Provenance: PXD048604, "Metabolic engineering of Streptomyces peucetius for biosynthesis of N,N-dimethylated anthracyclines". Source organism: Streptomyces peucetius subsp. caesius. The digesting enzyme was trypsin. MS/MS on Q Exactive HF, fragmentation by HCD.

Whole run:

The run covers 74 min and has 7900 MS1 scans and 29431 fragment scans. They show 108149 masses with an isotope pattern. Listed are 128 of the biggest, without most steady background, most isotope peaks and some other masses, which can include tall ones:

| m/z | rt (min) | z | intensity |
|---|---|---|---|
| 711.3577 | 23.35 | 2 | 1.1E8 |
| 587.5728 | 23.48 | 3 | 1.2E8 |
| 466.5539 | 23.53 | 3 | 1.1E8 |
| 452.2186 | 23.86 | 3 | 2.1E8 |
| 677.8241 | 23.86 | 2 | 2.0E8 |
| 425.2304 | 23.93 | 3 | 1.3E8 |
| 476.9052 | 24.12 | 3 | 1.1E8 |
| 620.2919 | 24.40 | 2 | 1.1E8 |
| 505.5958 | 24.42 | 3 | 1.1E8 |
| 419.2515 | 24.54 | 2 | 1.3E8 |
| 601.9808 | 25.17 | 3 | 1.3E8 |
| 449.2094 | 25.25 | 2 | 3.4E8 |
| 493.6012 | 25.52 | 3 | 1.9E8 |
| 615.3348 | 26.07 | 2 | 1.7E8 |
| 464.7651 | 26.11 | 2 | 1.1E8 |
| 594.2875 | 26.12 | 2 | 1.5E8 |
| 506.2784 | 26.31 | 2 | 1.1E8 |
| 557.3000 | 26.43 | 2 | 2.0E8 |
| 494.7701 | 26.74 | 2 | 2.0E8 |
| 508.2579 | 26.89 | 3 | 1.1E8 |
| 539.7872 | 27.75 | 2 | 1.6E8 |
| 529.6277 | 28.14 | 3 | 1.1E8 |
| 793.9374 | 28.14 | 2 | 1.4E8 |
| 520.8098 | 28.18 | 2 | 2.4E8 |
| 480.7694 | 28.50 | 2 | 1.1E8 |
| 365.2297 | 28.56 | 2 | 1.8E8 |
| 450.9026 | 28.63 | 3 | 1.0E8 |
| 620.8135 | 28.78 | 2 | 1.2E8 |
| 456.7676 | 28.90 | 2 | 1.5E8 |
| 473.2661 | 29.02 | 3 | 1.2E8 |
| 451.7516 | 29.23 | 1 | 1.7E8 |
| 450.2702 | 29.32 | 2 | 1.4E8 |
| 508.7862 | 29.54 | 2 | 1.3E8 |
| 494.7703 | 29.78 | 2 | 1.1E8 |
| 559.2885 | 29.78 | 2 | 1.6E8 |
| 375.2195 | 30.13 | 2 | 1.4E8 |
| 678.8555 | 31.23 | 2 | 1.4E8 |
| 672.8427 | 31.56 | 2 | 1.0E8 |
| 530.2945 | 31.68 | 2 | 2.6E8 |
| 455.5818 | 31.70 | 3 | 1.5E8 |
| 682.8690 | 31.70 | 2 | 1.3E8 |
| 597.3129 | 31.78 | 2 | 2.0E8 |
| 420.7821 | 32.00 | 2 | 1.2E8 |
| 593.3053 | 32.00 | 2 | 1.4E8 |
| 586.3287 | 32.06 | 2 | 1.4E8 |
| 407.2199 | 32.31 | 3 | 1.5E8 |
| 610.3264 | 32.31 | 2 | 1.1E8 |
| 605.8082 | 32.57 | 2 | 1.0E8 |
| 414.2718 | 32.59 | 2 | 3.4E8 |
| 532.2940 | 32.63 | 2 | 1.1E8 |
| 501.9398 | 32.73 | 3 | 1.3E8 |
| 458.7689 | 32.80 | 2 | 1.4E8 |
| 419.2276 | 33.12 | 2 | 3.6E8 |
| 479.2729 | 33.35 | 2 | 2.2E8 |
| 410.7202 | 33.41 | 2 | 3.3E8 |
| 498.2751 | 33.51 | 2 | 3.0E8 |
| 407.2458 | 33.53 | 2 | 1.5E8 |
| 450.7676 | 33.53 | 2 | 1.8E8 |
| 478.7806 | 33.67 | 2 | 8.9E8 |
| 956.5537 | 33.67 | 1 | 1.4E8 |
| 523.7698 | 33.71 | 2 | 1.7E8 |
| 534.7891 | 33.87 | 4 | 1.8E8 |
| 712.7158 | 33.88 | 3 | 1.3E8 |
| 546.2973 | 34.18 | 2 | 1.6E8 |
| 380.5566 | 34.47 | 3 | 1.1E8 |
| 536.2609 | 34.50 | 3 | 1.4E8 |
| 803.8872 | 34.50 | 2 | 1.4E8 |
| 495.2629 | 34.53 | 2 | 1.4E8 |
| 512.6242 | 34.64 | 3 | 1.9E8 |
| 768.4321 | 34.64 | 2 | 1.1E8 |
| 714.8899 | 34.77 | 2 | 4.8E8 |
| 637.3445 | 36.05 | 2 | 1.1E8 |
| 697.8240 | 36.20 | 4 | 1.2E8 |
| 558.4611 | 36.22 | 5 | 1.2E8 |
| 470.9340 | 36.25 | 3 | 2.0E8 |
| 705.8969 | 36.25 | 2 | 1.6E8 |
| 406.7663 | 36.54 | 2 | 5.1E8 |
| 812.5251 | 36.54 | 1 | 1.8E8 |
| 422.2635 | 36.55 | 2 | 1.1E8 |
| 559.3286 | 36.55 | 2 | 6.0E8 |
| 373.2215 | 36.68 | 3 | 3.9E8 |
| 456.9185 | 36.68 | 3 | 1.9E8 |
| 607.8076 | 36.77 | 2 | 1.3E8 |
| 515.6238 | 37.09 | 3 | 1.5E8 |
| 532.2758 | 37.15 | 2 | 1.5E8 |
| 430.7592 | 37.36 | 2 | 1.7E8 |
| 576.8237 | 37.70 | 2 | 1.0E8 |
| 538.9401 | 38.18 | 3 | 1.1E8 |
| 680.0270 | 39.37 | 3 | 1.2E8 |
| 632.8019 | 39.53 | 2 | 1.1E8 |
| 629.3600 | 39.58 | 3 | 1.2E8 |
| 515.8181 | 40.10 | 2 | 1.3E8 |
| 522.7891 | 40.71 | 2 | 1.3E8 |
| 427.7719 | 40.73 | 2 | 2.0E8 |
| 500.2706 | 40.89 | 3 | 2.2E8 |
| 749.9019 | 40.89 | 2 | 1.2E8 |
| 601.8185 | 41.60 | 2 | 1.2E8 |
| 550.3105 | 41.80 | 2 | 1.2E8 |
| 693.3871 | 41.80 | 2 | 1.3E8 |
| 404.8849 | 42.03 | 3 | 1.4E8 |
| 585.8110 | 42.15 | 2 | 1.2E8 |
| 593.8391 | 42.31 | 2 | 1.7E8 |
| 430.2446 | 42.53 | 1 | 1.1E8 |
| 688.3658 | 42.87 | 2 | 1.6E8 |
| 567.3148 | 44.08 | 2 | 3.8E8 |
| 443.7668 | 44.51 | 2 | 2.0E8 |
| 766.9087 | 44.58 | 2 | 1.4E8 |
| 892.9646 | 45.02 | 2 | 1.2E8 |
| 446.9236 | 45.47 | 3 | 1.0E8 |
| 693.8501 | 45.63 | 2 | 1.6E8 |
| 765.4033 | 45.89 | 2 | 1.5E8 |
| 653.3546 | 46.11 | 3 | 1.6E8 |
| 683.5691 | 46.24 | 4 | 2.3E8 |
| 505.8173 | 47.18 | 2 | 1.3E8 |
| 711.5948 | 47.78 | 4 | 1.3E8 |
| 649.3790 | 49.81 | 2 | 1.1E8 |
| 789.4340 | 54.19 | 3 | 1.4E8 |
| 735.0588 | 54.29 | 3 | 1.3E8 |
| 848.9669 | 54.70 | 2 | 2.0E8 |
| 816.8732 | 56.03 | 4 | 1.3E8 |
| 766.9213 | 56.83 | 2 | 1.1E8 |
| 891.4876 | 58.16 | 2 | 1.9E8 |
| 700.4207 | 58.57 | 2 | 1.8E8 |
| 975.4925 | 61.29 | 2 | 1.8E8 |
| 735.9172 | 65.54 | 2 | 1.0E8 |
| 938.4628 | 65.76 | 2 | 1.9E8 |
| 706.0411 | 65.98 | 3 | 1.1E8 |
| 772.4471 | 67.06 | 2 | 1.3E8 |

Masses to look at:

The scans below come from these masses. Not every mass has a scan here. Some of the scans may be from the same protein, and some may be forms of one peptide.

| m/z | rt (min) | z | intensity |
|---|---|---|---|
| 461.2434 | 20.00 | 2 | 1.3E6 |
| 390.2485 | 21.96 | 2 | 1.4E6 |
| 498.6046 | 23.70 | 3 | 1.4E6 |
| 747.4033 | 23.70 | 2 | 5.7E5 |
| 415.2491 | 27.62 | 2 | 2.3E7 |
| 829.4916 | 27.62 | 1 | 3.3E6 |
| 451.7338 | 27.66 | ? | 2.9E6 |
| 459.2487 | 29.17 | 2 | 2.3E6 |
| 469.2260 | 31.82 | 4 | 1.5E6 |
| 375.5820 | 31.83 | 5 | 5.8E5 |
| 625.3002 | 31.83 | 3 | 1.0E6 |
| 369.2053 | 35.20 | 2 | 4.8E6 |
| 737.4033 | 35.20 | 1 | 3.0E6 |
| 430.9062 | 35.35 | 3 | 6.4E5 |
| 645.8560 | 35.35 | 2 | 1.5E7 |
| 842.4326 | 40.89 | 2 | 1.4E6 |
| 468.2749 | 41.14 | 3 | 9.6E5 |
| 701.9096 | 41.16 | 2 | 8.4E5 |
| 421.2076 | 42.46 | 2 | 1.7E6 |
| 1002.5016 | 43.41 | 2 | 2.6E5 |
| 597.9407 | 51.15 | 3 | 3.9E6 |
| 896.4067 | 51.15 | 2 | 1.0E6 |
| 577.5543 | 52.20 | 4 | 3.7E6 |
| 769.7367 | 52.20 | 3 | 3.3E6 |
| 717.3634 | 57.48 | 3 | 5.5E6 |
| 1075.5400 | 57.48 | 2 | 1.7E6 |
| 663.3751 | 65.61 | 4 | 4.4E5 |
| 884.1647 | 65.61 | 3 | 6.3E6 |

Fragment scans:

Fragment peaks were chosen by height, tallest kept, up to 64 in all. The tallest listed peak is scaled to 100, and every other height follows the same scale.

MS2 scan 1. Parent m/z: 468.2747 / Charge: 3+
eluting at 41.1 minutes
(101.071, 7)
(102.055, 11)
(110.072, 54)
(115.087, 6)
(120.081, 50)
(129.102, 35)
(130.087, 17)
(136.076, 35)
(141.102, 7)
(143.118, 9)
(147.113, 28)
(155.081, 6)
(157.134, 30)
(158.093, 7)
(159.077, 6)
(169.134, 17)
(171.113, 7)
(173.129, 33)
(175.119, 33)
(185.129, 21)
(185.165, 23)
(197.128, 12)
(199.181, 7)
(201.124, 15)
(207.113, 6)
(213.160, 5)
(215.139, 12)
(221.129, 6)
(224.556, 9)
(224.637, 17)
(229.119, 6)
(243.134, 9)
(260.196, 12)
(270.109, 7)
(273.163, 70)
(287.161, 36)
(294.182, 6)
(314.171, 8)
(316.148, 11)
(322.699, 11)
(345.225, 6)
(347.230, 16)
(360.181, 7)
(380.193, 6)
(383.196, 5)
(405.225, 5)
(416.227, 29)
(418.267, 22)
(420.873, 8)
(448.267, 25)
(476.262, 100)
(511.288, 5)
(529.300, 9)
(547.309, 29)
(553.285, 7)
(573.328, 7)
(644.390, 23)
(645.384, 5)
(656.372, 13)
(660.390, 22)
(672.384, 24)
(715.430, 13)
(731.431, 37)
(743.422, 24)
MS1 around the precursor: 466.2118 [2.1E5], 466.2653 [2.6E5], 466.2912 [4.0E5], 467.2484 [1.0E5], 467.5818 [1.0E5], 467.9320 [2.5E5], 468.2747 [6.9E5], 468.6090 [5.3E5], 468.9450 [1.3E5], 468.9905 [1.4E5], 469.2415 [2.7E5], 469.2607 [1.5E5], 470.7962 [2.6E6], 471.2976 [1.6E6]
Best candidate: VRGYPVALEASLK
Reliability: very strong
Fragment annotation: 147.11 -> y1; 260.20 -> y2; 347.23 -> y3; 418.27 -> y4; 547.31 -> y5; 660.39 -> y6; 731.43 -> y7; 476.26 -> b4; 287.16 -> b5^2+; 672.38 -> b6; 743.42 -> b7; 129.10 -> y1-18; 130.09 -> y1-17; 201.12 -> y4-17^2+; 529.30 -> y5-18; 448.27 -> a4; 644.39 -> a6; 715.43 -> a7; 314.17 -> internal-ALE; 102.06 -> E immonium; 136.08 -> Y immonium

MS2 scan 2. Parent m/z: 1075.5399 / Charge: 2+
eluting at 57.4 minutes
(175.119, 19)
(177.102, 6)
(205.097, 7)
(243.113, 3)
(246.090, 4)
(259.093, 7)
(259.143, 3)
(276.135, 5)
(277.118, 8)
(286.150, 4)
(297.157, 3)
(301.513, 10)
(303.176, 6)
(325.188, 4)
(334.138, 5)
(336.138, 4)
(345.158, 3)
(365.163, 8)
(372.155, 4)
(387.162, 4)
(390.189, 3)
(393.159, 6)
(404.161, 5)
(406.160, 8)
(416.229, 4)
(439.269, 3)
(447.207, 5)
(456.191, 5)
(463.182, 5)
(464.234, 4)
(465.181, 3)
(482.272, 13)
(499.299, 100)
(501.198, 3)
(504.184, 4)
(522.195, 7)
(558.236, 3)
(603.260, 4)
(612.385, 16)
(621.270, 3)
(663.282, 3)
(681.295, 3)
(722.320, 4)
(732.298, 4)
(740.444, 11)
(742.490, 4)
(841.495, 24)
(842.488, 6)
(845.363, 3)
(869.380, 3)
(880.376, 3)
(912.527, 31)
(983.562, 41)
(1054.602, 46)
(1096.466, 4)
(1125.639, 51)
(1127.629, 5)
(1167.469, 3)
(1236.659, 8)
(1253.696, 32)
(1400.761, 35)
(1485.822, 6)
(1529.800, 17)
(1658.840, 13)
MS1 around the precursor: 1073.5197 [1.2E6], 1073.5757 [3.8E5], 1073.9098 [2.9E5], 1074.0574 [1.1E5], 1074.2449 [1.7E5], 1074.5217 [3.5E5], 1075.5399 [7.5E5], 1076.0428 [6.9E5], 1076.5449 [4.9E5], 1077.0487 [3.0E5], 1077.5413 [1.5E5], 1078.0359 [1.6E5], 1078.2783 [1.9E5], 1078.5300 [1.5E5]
Best candidate: VGMGFEEFQAAAATQIPVQR
Reliability: very strong
Fragment annotation: 175.12 -> y1; 303.18 -> y2; 499.30 -> y4; 612.39 -> y5; 740.44 -> y6; 841.50 -> y7; 912.53 -> y8; 983.56 -> y9; 1054.60 -> y10; 1125.64 -> y11; 1253.70 -> y12; 1400.76 -> y13; 1529.80 -> y14; 1658.84 -> y15; 345.16 -> b4; 621.27 -> b6; 1096.47 -> b10; 286.15 -> y2-17; 482.27 -> y4-17; 1236.66 -> y12-17; 603.26 -> b6-18; 732.30 -> b7-18; 177.10 -> internal-GF-28; 205.10 -> internal-GF; 246.09 -> internal-GMG; 259.09 -> internal-EE; 276.14 -> internal-FQ; 277.12 -> internal-FE; 325.19 -> internal-PVQ; 334.14 -> internal-GFE; 336.14 -> internal-MGF; 393.16 -> internal-GMGF; 406.16 -> internal-FEE; 463.18 -> internal-GFEE; 465.18 -> internal-MGFE

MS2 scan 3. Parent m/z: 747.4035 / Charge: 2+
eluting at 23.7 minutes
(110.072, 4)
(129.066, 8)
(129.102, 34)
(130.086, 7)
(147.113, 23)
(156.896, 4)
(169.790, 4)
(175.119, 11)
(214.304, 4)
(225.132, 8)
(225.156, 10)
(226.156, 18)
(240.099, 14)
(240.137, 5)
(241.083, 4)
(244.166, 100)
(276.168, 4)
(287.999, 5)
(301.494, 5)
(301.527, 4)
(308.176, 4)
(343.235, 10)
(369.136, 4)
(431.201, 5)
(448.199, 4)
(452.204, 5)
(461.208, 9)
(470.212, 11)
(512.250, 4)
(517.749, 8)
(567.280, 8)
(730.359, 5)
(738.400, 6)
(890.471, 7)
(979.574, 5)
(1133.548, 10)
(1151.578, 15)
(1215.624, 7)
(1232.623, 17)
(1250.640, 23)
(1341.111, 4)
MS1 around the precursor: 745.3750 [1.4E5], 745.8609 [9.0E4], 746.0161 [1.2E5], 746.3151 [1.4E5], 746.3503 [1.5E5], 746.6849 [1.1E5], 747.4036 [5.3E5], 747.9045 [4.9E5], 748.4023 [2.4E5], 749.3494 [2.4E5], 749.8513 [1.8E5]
Best candidate: EQEKADHTIVVPK
Reliability: strong
Fragment annotation: 147.11 -> y1; 244.17 -> y2; 343.24 -> y3; 470.21 -> b8^2+; 1151.58 -> b10; 1250.64 -> b11; 129.10 -> y1-18; 130.09 -> y1-17; 226.16 -> y2-18; 240.10 -> b2-18; 241.08 -> b2-17; 461.21 -> b8-18^2+; 517.75 -> b9-18^2+; 567.28 -> b10-18^2+; 1232.62 -> b11-18; 738.40 -> prec-18^2+; 110.07 -> H immonium

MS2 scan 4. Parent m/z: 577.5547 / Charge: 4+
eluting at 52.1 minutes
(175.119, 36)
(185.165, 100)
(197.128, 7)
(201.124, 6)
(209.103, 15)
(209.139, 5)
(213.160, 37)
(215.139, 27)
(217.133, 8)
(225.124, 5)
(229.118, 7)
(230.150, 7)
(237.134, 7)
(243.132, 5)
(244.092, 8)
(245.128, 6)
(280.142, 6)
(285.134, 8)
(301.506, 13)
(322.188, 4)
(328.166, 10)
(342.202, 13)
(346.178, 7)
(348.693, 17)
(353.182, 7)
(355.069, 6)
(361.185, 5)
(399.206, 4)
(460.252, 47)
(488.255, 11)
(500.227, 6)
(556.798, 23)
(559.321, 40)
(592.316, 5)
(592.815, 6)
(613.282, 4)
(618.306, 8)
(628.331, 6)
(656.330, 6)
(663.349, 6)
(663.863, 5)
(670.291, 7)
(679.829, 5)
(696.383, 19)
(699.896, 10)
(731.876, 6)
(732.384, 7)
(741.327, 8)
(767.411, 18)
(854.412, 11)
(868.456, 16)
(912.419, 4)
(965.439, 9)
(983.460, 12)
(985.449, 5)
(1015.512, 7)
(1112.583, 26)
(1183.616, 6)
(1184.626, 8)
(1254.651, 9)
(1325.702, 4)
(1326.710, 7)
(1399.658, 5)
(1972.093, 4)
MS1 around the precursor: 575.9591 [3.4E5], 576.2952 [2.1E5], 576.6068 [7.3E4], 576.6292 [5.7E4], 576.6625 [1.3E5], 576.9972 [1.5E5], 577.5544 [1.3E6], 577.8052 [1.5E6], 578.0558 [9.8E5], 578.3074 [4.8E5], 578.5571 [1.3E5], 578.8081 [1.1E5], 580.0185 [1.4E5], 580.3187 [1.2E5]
Best candidate: LVELGADFHAAAPFTAHVVADR
Reliability: very strong
Fragment annotation: 175.12 -> y1; 361.19 -> y3; 460.25 -> y4; 559.32 -> y5; 696.38 -> y6; 348.69 -> y6^2+; 767.41 -> y7; 868.46 -> y8; 1015.51 -> y9; 1112.58 -> y10; 556.80 -> y10^2+; 1183.62 -> y11; 592.32 -> y11^2+; 1254.65 -> y12; 1325.70 -> y13; 663.35 -> y13^2+; 731.88 -> y14^2+; 488.26 -> y14^3+; 618.31 -> y18^3+; 213.16 -> b2; 342.20 -> b3; 854.41 -> y16-17^2+; 185.17 -> a2; 201.12 -> internal-VE-28; 209.10 -> internal-HA; 209.14 -> internal-HV-28; 215.14 -> internal-EL-28; 217.13 -> internal-PF-28; 225.12 -> internal-EL-18; 229.12 -> internal-VE; 237.13 -> internal-HV; 243.13 -> internal-EL; 244.09 -> internal-GAD; 245.13 -> internal-PF; 280.14 -> internal-HAA; 285.13 -> internal-FH; 328.17 -> internal-PFT-18; 346.18 -> internal-PFT; 592.82 -> y11^2+ isotope; 732.38 -> y14^2+ isotope; 1184.63 -> y11 isotope; 1326.71 -> y13 isotope

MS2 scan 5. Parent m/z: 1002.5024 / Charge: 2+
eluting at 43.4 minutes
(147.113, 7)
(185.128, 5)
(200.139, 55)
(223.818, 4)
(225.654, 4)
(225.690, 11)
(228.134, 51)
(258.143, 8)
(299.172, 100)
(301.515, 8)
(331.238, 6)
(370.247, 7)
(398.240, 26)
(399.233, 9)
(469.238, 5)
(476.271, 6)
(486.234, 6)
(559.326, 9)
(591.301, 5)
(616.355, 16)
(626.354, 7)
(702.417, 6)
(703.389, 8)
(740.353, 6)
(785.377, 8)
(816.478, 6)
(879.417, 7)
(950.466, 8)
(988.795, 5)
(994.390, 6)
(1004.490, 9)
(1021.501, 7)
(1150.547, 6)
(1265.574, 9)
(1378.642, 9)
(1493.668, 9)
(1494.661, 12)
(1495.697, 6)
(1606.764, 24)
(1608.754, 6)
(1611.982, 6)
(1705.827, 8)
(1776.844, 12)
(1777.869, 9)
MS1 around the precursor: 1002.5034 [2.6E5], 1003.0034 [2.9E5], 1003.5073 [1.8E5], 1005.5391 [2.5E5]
Best candidate: (cam)-AVAVLDLDEAAC(cam)KDTVEK
Reliability: moderate
Fragment annotation: 147.11 -> y1; 476.27 -> y4; 591.30 -> y5; 879.42 -> y7; 950.47 -> y8; 1021.50 -> y9; 1150.55 -> y10; 1265.57 -> y11; 1378.64 -> y12; 1493.67 -> y13; 1606.76 -> y14; 1705.83 -> y15; 1776.84 -> y16; 228.13 -> b2; 299.17 -> b3; 398.24 -> b4; 626.35 -> b6; 258.14 -> y2-18; 1004.49 -> y9-17; 200.14 -> a2; 370.25 -> a4; 1494.66 -> y13 isotope

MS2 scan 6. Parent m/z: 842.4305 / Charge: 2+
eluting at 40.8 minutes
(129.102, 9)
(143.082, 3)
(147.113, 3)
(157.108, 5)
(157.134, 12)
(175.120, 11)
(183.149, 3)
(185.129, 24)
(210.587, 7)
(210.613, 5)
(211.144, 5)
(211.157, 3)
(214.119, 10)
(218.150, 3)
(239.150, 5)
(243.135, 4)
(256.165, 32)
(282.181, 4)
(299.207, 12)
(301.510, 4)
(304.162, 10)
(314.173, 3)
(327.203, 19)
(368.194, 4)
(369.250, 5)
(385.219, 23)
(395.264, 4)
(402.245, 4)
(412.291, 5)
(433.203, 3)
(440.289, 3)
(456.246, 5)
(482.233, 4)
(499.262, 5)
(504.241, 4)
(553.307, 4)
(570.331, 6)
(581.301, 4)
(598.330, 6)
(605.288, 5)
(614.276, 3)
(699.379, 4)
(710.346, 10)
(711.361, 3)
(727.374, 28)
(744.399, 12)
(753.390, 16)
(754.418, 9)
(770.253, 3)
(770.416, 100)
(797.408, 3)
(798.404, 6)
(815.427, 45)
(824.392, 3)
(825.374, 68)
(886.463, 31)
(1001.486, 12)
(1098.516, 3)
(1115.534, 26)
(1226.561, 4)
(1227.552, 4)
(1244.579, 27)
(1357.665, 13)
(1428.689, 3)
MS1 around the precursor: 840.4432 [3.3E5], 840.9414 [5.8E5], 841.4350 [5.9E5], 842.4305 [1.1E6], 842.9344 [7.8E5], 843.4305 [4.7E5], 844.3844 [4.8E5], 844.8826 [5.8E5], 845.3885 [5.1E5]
Best candidate: LAAALENDAPLTAEER
Reliability: very strong
Fragment annotation: 175.12 -> y1; 304.16 -> y2; 433.20 -> y3; 504.24 -> y4; 605.29 -> y5; 815.43 -> y7; 886.46 -> y8; 1001.49 -> y9; 1115.53 -> y10; 1244.58 -> y11; 1357.67 -> y12; 1428.69 -> y13; 185.13 -> b2; 256.17 -> b3; 327.20 -> b4; 440.29 -> b5; 798.40 -> b8; 157.11 -> y1-18; 797.41 -> y7-18; 1098.52 -> y10-17; 1226.56 -> y11-18; 1227.55 -> y11-17; 614.28 -> y11-17^2+; 157.13 -> a2; 299.21 -> a4; 412.29 -> a5; 143.08 -> internal-AA; 183.15 -> internal-PL-28; 211.14 -> internal-PL; 214.12 -> internal-AAA; 243.14 -> internal-LE; 282.18 -> internal-APL; 314.17 -> internal-ALE

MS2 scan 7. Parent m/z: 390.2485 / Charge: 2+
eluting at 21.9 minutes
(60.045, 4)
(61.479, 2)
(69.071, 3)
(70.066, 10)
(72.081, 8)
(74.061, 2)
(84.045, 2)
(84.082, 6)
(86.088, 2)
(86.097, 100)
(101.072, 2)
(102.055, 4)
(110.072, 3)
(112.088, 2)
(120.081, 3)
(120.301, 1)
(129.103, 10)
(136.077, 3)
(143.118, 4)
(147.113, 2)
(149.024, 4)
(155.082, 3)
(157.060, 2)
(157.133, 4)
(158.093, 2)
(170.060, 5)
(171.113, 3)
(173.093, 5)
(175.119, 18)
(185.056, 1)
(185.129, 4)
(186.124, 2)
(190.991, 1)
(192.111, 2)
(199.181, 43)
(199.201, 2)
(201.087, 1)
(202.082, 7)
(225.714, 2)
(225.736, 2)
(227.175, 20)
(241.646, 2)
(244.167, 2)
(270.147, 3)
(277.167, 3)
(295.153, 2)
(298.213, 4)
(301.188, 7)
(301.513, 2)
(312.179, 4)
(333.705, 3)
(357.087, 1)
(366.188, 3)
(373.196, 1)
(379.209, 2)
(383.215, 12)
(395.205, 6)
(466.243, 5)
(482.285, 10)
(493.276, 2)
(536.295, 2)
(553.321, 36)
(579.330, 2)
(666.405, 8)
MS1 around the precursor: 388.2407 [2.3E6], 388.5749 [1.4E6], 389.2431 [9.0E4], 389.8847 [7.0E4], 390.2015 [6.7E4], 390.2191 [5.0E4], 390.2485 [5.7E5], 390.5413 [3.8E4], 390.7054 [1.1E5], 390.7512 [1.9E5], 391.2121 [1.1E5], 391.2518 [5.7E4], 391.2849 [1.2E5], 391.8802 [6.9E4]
Best candidate: ILAVAHR
Reliability: strong
Close rivals: LLAVAHR (very weak)
The I/L forms fit the peaks equally well.
Fragment annotation under the best match: 175.12 -> y1; 312.18 -> y2; 383.22 -> y3; 482.29 -> y4; 241.65 -> y4^2+; 553.32 -> y5; 277.17 -> y5^2+; 666.41 -> y6; 333.71 -> y6^2+; 227.18 -> b2; 298.21 -> b3; 158.09 -> y1-17; 295.15 -> y2-17; 366.19 -> y3-17; 536.30 -> y5-17; 199.18 -> a2; 143.12 -> internal-AV-28; 157.13 -> internal-LA-28; 171.11 -> internal-AV; 185.13 -> internal-LA; 379.21 -> internal-AVAH; 72.08 -> V immonium; 86.10 -> L/I immonium; 110.07 -> H immonium; 112.09 -> R-17 immonium

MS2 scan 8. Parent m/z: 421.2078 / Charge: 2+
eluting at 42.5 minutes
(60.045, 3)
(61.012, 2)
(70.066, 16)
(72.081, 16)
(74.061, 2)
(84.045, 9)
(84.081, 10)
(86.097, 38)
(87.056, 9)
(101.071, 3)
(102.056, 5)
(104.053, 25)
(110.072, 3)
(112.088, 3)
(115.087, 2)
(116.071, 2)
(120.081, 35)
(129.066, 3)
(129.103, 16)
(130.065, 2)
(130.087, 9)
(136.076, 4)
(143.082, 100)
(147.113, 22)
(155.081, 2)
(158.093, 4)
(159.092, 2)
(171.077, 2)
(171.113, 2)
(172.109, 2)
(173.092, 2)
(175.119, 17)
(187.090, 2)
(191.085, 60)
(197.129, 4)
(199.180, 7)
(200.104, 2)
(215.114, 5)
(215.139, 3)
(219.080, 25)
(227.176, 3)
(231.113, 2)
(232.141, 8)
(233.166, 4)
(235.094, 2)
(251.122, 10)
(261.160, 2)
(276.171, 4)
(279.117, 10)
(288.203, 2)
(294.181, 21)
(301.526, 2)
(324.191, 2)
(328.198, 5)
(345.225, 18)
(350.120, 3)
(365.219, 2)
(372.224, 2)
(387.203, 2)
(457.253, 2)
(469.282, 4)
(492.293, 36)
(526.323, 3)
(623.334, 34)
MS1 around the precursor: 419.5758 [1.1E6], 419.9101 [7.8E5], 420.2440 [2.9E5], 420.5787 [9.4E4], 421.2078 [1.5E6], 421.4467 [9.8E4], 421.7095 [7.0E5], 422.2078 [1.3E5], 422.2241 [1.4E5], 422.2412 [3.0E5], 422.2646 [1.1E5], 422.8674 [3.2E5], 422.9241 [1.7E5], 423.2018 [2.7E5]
Best candidate: SMMFIGR
Reliability: very strong
Fragment annotation: 175.12 -> y1; 232.14 -> y2; 345.23 -> y3; 492.29 -> y4; 623.33 -> y5; 219.08 -> b2; 350.12 -> b3; 158.09 -> y1-17; 215.11 -> y2-17; 328.20 -> y3-17; 60.05 -> a1; 191.09 -> a2; 171.11 -> internal-IG; 233.17 -> internal-FI-28; 251.12 -> internal-MF-28; 261.16 -> internal-FI; 279.12 -> internal-MF; 86.10 -> L/I immonium; 104.05 -> M immonium; 112.09 -> R-17 immonium; 120.08 -> F immonium

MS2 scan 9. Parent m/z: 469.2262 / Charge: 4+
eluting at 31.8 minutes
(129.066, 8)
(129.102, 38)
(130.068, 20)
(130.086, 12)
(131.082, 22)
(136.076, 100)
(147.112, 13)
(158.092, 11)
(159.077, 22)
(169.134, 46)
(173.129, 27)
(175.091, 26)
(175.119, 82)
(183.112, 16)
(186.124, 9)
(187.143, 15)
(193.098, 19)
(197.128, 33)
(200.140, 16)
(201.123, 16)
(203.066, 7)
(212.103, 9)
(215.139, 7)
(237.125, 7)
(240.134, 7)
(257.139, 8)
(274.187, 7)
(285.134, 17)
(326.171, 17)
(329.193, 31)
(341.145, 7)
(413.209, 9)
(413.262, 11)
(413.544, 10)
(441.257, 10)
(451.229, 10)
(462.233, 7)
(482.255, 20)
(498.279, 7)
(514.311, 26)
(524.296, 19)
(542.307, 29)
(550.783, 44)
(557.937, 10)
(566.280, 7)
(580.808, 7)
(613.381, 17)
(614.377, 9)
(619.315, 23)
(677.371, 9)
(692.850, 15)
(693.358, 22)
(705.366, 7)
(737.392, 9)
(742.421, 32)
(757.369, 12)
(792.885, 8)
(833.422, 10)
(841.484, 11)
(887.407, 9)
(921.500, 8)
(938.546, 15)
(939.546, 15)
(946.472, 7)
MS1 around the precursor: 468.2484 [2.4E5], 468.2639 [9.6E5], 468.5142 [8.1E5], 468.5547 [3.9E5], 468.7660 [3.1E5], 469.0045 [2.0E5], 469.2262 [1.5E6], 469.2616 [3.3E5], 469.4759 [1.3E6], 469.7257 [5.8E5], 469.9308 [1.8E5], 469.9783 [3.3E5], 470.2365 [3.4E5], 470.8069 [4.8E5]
Best candidate: MASAEFHHFEQLRDR
Reliability: strong
Close rivals: MASAEFHHFEQIRDR (very weak)
The I/L forms fit the peaks equally well.
Fragment annotation under the best match: 175.12 -> y1; 482.26 -> y7^2+; 550.78 -> y8^2+; 619.32 -> y9^2+; 413.21 -> y9^3+; 692.85 -> y10^2+; 462.23 -> y10^3+; 757.37 -> y11^2+; 557.94 -> y13^3+; 792.89 -> b13^2+; 158.09 -> y1-17; 542.31 -> y4-17; 946.47 -> y7-17; 175.09 -> a2; 413.54 -> y9^3+ isotope; 693.36 -> y10^2+ isotope

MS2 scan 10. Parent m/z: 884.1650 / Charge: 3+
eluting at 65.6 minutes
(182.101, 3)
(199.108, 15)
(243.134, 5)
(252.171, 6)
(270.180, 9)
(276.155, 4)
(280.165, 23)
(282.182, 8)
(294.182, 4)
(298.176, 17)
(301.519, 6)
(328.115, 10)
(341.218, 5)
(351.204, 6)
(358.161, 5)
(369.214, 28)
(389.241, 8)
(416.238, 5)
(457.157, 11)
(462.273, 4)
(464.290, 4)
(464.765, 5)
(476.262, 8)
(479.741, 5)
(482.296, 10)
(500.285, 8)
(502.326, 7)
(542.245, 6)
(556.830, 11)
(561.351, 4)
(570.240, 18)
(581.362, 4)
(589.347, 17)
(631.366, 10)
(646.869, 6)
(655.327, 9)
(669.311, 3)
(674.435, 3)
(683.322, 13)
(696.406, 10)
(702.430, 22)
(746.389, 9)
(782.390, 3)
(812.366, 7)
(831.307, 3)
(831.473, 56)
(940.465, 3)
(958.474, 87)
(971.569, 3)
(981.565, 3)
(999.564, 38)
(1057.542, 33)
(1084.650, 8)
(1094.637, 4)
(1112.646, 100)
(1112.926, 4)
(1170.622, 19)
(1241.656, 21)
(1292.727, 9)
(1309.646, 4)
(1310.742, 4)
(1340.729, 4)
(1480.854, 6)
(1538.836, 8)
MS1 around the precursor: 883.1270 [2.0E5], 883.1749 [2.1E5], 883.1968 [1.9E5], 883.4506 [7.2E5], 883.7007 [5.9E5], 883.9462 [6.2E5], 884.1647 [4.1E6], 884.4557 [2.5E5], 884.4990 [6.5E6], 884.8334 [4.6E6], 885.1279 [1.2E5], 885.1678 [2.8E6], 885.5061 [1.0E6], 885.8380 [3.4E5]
Best candidate: HGPLALIEPALPTVAIVPDDELLEK
Reliability: very strong
Fragment annotation: 276.16 -> y2; 389.24 -> y3; 502.33 -> y4; 631.37 -> y5; 746.39 -> y6; 958.47 -> y8; 479.74 -> y8^2+; 1057.54 -> y9; 1170.62 -> y10; 1241.66 -> y11; 1340.73 -> y12; 1538.84 -> y14; 476.26 -> b5; 589.35 -> b6; 702.43 -> b7; 831.47 -> b8; 416.24 -> b8^2+; 464.77 -> b9^2+; 999.56 -> b10; 500.29 -> b10^2+; 1112.65 -> b11; 556.83 -> b11^2+; 1310.74 -> b13; 1480.85 -> b15; 940.47 -> y8-18; 1094.64 -> b11-18; 1292.73 -> b13-18; 646.87 -> b13-18^2+; 696.41 -> b14-18^2+; 561.35 -> a6; 674.44 -> a7; 971.57 -> a10; 1084.65 -> a11; 199.11 -> internal-PT; 243.13 -> internal-IE; 280.17 -> internal-PTV-18; 282.18 -> internal-PLA; 298.18 -> internal-PTV; 328.12 -> internal-PDD; 358.16 -> internal-DEL; 369.21 -> internal-PTVA; 457.16 -> internal-PDDE; 482.30 -> internal-PTVAI; 570.24 -> internal-PDDEL; 683.32 -> internal-PDDELL

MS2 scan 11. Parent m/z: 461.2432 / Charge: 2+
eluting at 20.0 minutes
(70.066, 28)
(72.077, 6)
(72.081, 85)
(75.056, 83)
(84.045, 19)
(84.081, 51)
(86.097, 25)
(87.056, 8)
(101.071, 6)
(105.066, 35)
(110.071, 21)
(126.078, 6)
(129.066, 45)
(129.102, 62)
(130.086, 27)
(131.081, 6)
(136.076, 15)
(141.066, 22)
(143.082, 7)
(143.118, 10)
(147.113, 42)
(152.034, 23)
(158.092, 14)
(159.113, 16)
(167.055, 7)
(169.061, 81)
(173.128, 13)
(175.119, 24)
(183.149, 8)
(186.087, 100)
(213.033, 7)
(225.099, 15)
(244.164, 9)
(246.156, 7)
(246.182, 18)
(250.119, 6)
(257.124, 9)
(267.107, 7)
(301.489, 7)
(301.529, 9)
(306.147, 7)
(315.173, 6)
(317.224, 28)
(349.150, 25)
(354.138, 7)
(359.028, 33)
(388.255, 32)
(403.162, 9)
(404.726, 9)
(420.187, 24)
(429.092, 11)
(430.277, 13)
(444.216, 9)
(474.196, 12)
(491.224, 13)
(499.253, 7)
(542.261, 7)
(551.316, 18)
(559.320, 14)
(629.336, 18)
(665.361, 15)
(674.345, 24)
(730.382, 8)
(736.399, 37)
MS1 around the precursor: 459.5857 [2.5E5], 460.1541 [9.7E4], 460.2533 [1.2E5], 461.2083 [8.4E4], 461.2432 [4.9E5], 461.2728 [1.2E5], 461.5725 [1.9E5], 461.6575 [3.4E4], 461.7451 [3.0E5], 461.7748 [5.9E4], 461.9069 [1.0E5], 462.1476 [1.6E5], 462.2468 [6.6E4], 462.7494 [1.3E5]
Best candidate: GQANYAAVK
Reliability: very strong
Fragment annotation: 147.11 -> y1; 246.18 -> y2; 388.26 -> y4; 551.32 -> y5; 665.36 -> y6; 736.40 -> y7; 186.09 -> b2; 257.12 -> b3; 129.10 -> y1-18; 130.09 -> y1-17; 169.06 -> b2-17; 354.14 -> b4-17; 158.09 -> a2; 306.15 -> internal-YAA; 349.15 -> internal-ANY; 420.19 -> internal-ANYA; 72.08 -> V immonium; 84.05 -> Q-17 immonium; 84.08 -> K-17 immonium; 87.06 -> N immonium; 101.07 -> Q immonium; 136.08 -> Y immonium

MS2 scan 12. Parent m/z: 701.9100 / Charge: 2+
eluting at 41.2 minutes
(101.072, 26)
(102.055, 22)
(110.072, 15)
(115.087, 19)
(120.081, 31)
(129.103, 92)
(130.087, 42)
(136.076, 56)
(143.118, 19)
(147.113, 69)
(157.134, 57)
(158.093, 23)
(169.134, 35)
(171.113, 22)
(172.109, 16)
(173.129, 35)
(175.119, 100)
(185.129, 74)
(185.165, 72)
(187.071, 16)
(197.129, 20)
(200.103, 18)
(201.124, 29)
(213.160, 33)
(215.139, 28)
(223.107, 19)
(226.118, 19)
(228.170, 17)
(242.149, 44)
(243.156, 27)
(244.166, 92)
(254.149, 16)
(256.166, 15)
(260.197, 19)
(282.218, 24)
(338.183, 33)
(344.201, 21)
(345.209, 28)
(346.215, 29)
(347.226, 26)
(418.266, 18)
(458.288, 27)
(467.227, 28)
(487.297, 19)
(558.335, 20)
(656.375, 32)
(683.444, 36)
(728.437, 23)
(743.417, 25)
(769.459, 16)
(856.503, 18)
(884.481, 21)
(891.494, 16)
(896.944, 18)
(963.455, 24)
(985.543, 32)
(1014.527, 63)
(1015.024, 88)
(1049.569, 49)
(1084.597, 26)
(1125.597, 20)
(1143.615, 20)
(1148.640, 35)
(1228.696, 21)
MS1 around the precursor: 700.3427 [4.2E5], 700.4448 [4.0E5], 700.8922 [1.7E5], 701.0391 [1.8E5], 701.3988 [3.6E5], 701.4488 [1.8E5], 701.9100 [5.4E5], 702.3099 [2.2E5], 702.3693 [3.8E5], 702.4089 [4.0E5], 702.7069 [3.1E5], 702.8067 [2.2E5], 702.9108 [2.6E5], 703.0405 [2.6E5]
Same neutral mass as scan 1, at another charge and at about the same time. The peaks in common include scan 1's b7, y1, y2, y3 and y4.
Best candidate: VRGYPVALEASLK
Reliability: very strong
Fragment annotation: 147.11 -> y1; 260.20 -> y2; 347.23 -> y3; 418.27 -> y4; 743.42 -> b7; 856.50 -> b8; 985.54 -> b9; 1143.62 -> b11; 129.10 -> y1-18; 130.09 -> y1-17; 1125.60 -> b11-18; 102.06 -> E immonium; 136.08 -> Y immonium

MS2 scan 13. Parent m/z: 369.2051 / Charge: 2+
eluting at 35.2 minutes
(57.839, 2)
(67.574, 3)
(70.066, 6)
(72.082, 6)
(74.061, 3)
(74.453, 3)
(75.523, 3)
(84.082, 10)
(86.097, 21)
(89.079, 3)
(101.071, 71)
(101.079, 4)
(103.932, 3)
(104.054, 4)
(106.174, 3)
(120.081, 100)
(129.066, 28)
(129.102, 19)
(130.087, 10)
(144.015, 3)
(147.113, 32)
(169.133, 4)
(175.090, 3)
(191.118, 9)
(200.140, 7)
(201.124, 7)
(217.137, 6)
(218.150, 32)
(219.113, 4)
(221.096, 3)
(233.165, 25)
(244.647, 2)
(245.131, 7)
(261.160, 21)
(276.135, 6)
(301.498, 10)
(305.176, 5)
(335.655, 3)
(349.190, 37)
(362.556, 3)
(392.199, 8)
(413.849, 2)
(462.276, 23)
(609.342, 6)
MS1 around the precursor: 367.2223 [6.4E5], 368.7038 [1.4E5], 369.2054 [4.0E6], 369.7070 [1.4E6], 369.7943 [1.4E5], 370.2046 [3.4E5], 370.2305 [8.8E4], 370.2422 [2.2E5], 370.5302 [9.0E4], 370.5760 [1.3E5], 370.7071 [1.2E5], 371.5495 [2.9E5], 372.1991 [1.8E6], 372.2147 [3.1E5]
Best candidate: GAFLMAK
Reliability: very strong
Fragment annotation: 147.11 -> y1; 218.15 -> y2; 349.19 -> y3; 462.28 -> y4; 609.34 -> y5; 305.18 -> y5^2+; 129.07 -> b2; 276.14 -> b3; 129.10 -> y1-18; 130.09 -> y1-17; 200.14 -> y2-18; 201.12 -> y2-17; 101.07 -> a2; 191.12 -> internal-AF-28; 217.14 -> internal-LM-28; 219.11 -> internal-AF; 233.17 -> internal-FL-28; 245.13 -> internal-LM; 261.16 -> internal-FL; 392.20 -> internal-FLM; 84.08 -> K-17 immonium; 86.10 -> L/I immonium; 104.05 -> M immonium; 120.08 -> F immonium

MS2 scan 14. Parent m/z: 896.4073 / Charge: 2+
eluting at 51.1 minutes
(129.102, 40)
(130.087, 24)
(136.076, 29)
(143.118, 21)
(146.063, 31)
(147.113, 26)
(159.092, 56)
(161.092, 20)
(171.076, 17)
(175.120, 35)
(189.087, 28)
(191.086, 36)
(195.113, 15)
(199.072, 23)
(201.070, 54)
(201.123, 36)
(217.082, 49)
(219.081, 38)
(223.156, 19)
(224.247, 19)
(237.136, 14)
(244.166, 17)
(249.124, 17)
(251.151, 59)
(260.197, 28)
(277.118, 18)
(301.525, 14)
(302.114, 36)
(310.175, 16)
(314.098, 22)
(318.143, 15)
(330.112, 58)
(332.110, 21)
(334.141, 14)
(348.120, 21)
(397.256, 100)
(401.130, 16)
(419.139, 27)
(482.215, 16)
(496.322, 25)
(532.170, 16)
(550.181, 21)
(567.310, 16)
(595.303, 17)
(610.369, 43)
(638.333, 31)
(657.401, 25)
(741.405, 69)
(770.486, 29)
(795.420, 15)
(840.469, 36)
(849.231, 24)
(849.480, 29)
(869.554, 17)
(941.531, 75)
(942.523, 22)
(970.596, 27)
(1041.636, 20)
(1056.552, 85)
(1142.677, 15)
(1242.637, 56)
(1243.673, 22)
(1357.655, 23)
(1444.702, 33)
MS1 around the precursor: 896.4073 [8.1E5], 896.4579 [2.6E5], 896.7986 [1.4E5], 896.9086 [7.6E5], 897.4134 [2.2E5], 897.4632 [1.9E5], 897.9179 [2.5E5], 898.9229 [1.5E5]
Best candidate: MSESDWDTVMNVHLK
Reliability: very strong
Fragment annotation: 147.11 -> y1; 260.20 -> y2; 397.26 -> y3; 496.32 -> y4; 610.37 -> y5; 741.41 -> y6; 840.47 -> y7; 941.53 -> y8; 1056.55 -> y9; 1242.64 -> y10; 1357.66 -> y11; 1444.70 -> y12; 219.08 -> b2; 348.12 -> b3; 550.18 -> b5; 129.10 -> y1-18; 130.09 -> y1-17; 201.07 -> b2-18; 330.11 -> b3-18; 532.17 -> b5-18; 191.09 -> a2; 189.09 -> internal-SE-28; 199.07 -> internal-SE-18; 201.12 -> internal-TV; 217.08 -> internal-SE; 223.16 -> internal-HL-28; 237.14 -> internal-VH; 251.15 -> internal-HL; 302.11 -> internal-DW; 314.10 -> internal-ESD-18; 332.11 -> internal-ESD; 419.14 -> internal-SESD; 482.22 -> internal-MNVH; 159.09 -> W immonium

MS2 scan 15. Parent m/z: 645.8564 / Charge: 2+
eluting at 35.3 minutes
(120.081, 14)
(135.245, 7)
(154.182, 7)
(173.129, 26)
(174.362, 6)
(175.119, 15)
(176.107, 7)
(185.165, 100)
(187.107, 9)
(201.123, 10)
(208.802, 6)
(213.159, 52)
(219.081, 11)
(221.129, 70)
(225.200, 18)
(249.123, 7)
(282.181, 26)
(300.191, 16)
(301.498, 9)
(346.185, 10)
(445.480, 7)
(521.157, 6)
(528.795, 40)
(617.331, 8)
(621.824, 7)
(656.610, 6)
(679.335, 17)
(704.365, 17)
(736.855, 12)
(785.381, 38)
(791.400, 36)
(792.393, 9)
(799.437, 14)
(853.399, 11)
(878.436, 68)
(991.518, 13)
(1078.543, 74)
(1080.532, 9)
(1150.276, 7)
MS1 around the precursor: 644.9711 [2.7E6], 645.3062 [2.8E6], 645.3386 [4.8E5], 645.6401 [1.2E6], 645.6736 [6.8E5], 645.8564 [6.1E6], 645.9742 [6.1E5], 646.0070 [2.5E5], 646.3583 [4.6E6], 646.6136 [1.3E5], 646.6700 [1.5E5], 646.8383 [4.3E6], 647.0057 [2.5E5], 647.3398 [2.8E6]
Best candidate: IVSLSSSSALGNR
Reliability: very strong
Fragment annotation: 175.12 -> y1; 346.19 -> y3; 617.33 -> y6; 704.37 -> y7; 791.40 -> y8; 878.44 -> y9; 991.52 -> y10; 1078.54 -> y11; 213.16 -> b2; 300.19 -> b3; 282.18 -> b3-18; 185.17 -> a2; 173.13 -> internal-SL-28; 187.11 -> internal-VS; 201.12 -> internal-SL

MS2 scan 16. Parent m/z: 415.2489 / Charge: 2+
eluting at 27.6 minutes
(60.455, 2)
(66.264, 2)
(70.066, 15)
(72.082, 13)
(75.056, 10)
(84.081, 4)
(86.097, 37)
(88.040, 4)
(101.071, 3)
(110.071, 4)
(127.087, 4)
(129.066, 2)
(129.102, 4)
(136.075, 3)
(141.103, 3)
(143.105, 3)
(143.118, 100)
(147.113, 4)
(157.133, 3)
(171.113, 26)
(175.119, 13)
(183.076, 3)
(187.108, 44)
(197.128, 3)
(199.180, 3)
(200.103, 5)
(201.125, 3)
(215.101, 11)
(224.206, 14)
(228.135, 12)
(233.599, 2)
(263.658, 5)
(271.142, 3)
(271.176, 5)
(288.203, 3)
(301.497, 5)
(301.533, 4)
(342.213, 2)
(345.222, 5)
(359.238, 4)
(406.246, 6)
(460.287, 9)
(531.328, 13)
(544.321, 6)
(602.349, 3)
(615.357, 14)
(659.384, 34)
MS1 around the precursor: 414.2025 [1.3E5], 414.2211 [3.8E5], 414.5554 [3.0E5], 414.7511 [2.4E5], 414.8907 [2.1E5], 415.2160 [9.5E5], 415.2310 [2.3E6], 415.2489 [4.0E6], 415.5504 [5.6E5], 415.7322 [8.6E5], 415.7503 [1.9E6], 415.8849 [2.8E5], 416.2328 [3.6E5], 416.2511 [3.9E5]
Best candidate: GIGAATAIR
Reliability: very strong
Fragment annotation: 175.12 -> y1; 288.20 -> y2; 359.24 -> y3; 460.29 -> y4; 531.33 -> y5; 659.38 -> y7; 171.11 -> b2; 228.14 -> b3; 271.18 -> y2-17; 342.21 -> y3-17; 143.12 -> a2; 406.25 -> prec-18^2+; 101.07 -> internal-GA-28; 129.07 -> internal-GA; 200.10 -> internal-GAA; 86.10 -> L/I immonium

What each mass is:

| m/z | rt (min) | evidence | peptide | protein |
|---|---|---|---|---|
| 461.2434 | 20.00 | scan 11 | GQANYAAVK | fabG |
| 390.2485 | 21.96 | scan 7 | ILAVAHR | glmS |
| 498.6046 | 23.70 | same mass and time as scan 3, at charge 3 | EQEKADHTIVVPK | glmS |
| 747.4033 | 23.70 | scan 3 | EQEKADHTIVVPK | glmS |
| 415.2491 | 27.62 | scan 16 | GIGAATAIR | fabG |
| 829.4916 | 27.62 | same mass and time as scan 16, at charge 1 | GIGAATAIR | fabG |
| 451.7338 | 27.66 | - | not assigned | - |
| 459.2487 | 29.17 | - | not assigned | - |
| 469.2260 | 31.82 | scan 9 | MASAEFHHFEQLRDR | - |
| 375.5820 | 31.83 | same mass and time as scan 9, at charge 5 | MASAEFHHFEQLRDR | - |
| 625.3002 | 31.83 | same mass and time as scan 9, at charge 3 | MASAEFHHFEQLRDR | - |
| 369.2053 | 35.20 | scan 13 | GAFLMAK | fabG |
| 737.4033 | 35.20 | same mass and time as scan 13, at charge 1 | GAFLMAK | fabG |
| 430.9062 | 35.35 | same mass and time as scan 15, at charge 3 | IVSLSSSSALGNR | fabG |
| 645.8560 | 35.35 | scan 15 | IVSLSSSSALGNR | fabG |
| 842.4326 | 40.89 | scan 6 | LAAALENDAPLTAEER | - |
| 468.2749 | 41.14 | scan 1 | VRGYPVALEASLK | glmS |
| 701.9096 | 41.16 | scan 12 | VRGYPVALEASLK | glmS |
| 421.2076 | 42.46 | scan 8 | SMMFIGR | glmS |
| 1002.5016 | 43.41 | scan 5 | (cam)-AVAVLDLDEAAC(cam)KDTVEK (uncertain) | fabG, if the peptide is right |
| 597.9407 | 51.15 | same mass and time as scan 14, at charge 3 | MSESDWDTVMNVHLK | fabG |
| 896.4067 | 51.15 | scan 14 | MSESDWDTVMNVHLK | fabG |
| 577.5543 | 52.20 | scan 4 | LVELGADFHAAAPFTAHVVADR | - |
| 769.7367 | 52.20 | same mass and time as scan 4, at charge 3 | LVELGADFHAAAPFTAHVVADR | - |
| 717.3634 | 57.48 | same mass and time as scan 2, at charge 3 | VGMGFEEFQAAAATQIPVQR | fabG |
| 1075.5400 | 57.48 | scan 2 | VGMGFEEFQAAAATQIPVQR | fabG |
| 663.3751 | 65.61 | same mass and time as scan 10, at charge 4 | HGPLALIEPALPTVAIVPDDELLEK | glmS |
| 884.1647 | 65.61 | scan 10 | HGPLALIEPALPTVAIVPDDELLEK | glmS |

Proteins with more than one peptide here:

- Scans 1, 3, 7, 8, 10 and 12: 5 peptides of Glutamine--fructose-6-phosphate aminotransferase [isomerizing] (glmS, A0ABY6I5J6). These scans cover residues 467-486, 505-529 and 544-563 of its 605 residues.
- Scans 2, 11, 13, 14, 15 and 16: 6 peptides of 3-oxoacyl-ACP reductase FabG (fabG, A0ABY6I1U7). These scans cover residues 17-25, 102-123, 137-158 and 199-218 of its 253 residues. Scan 5 may belong here too.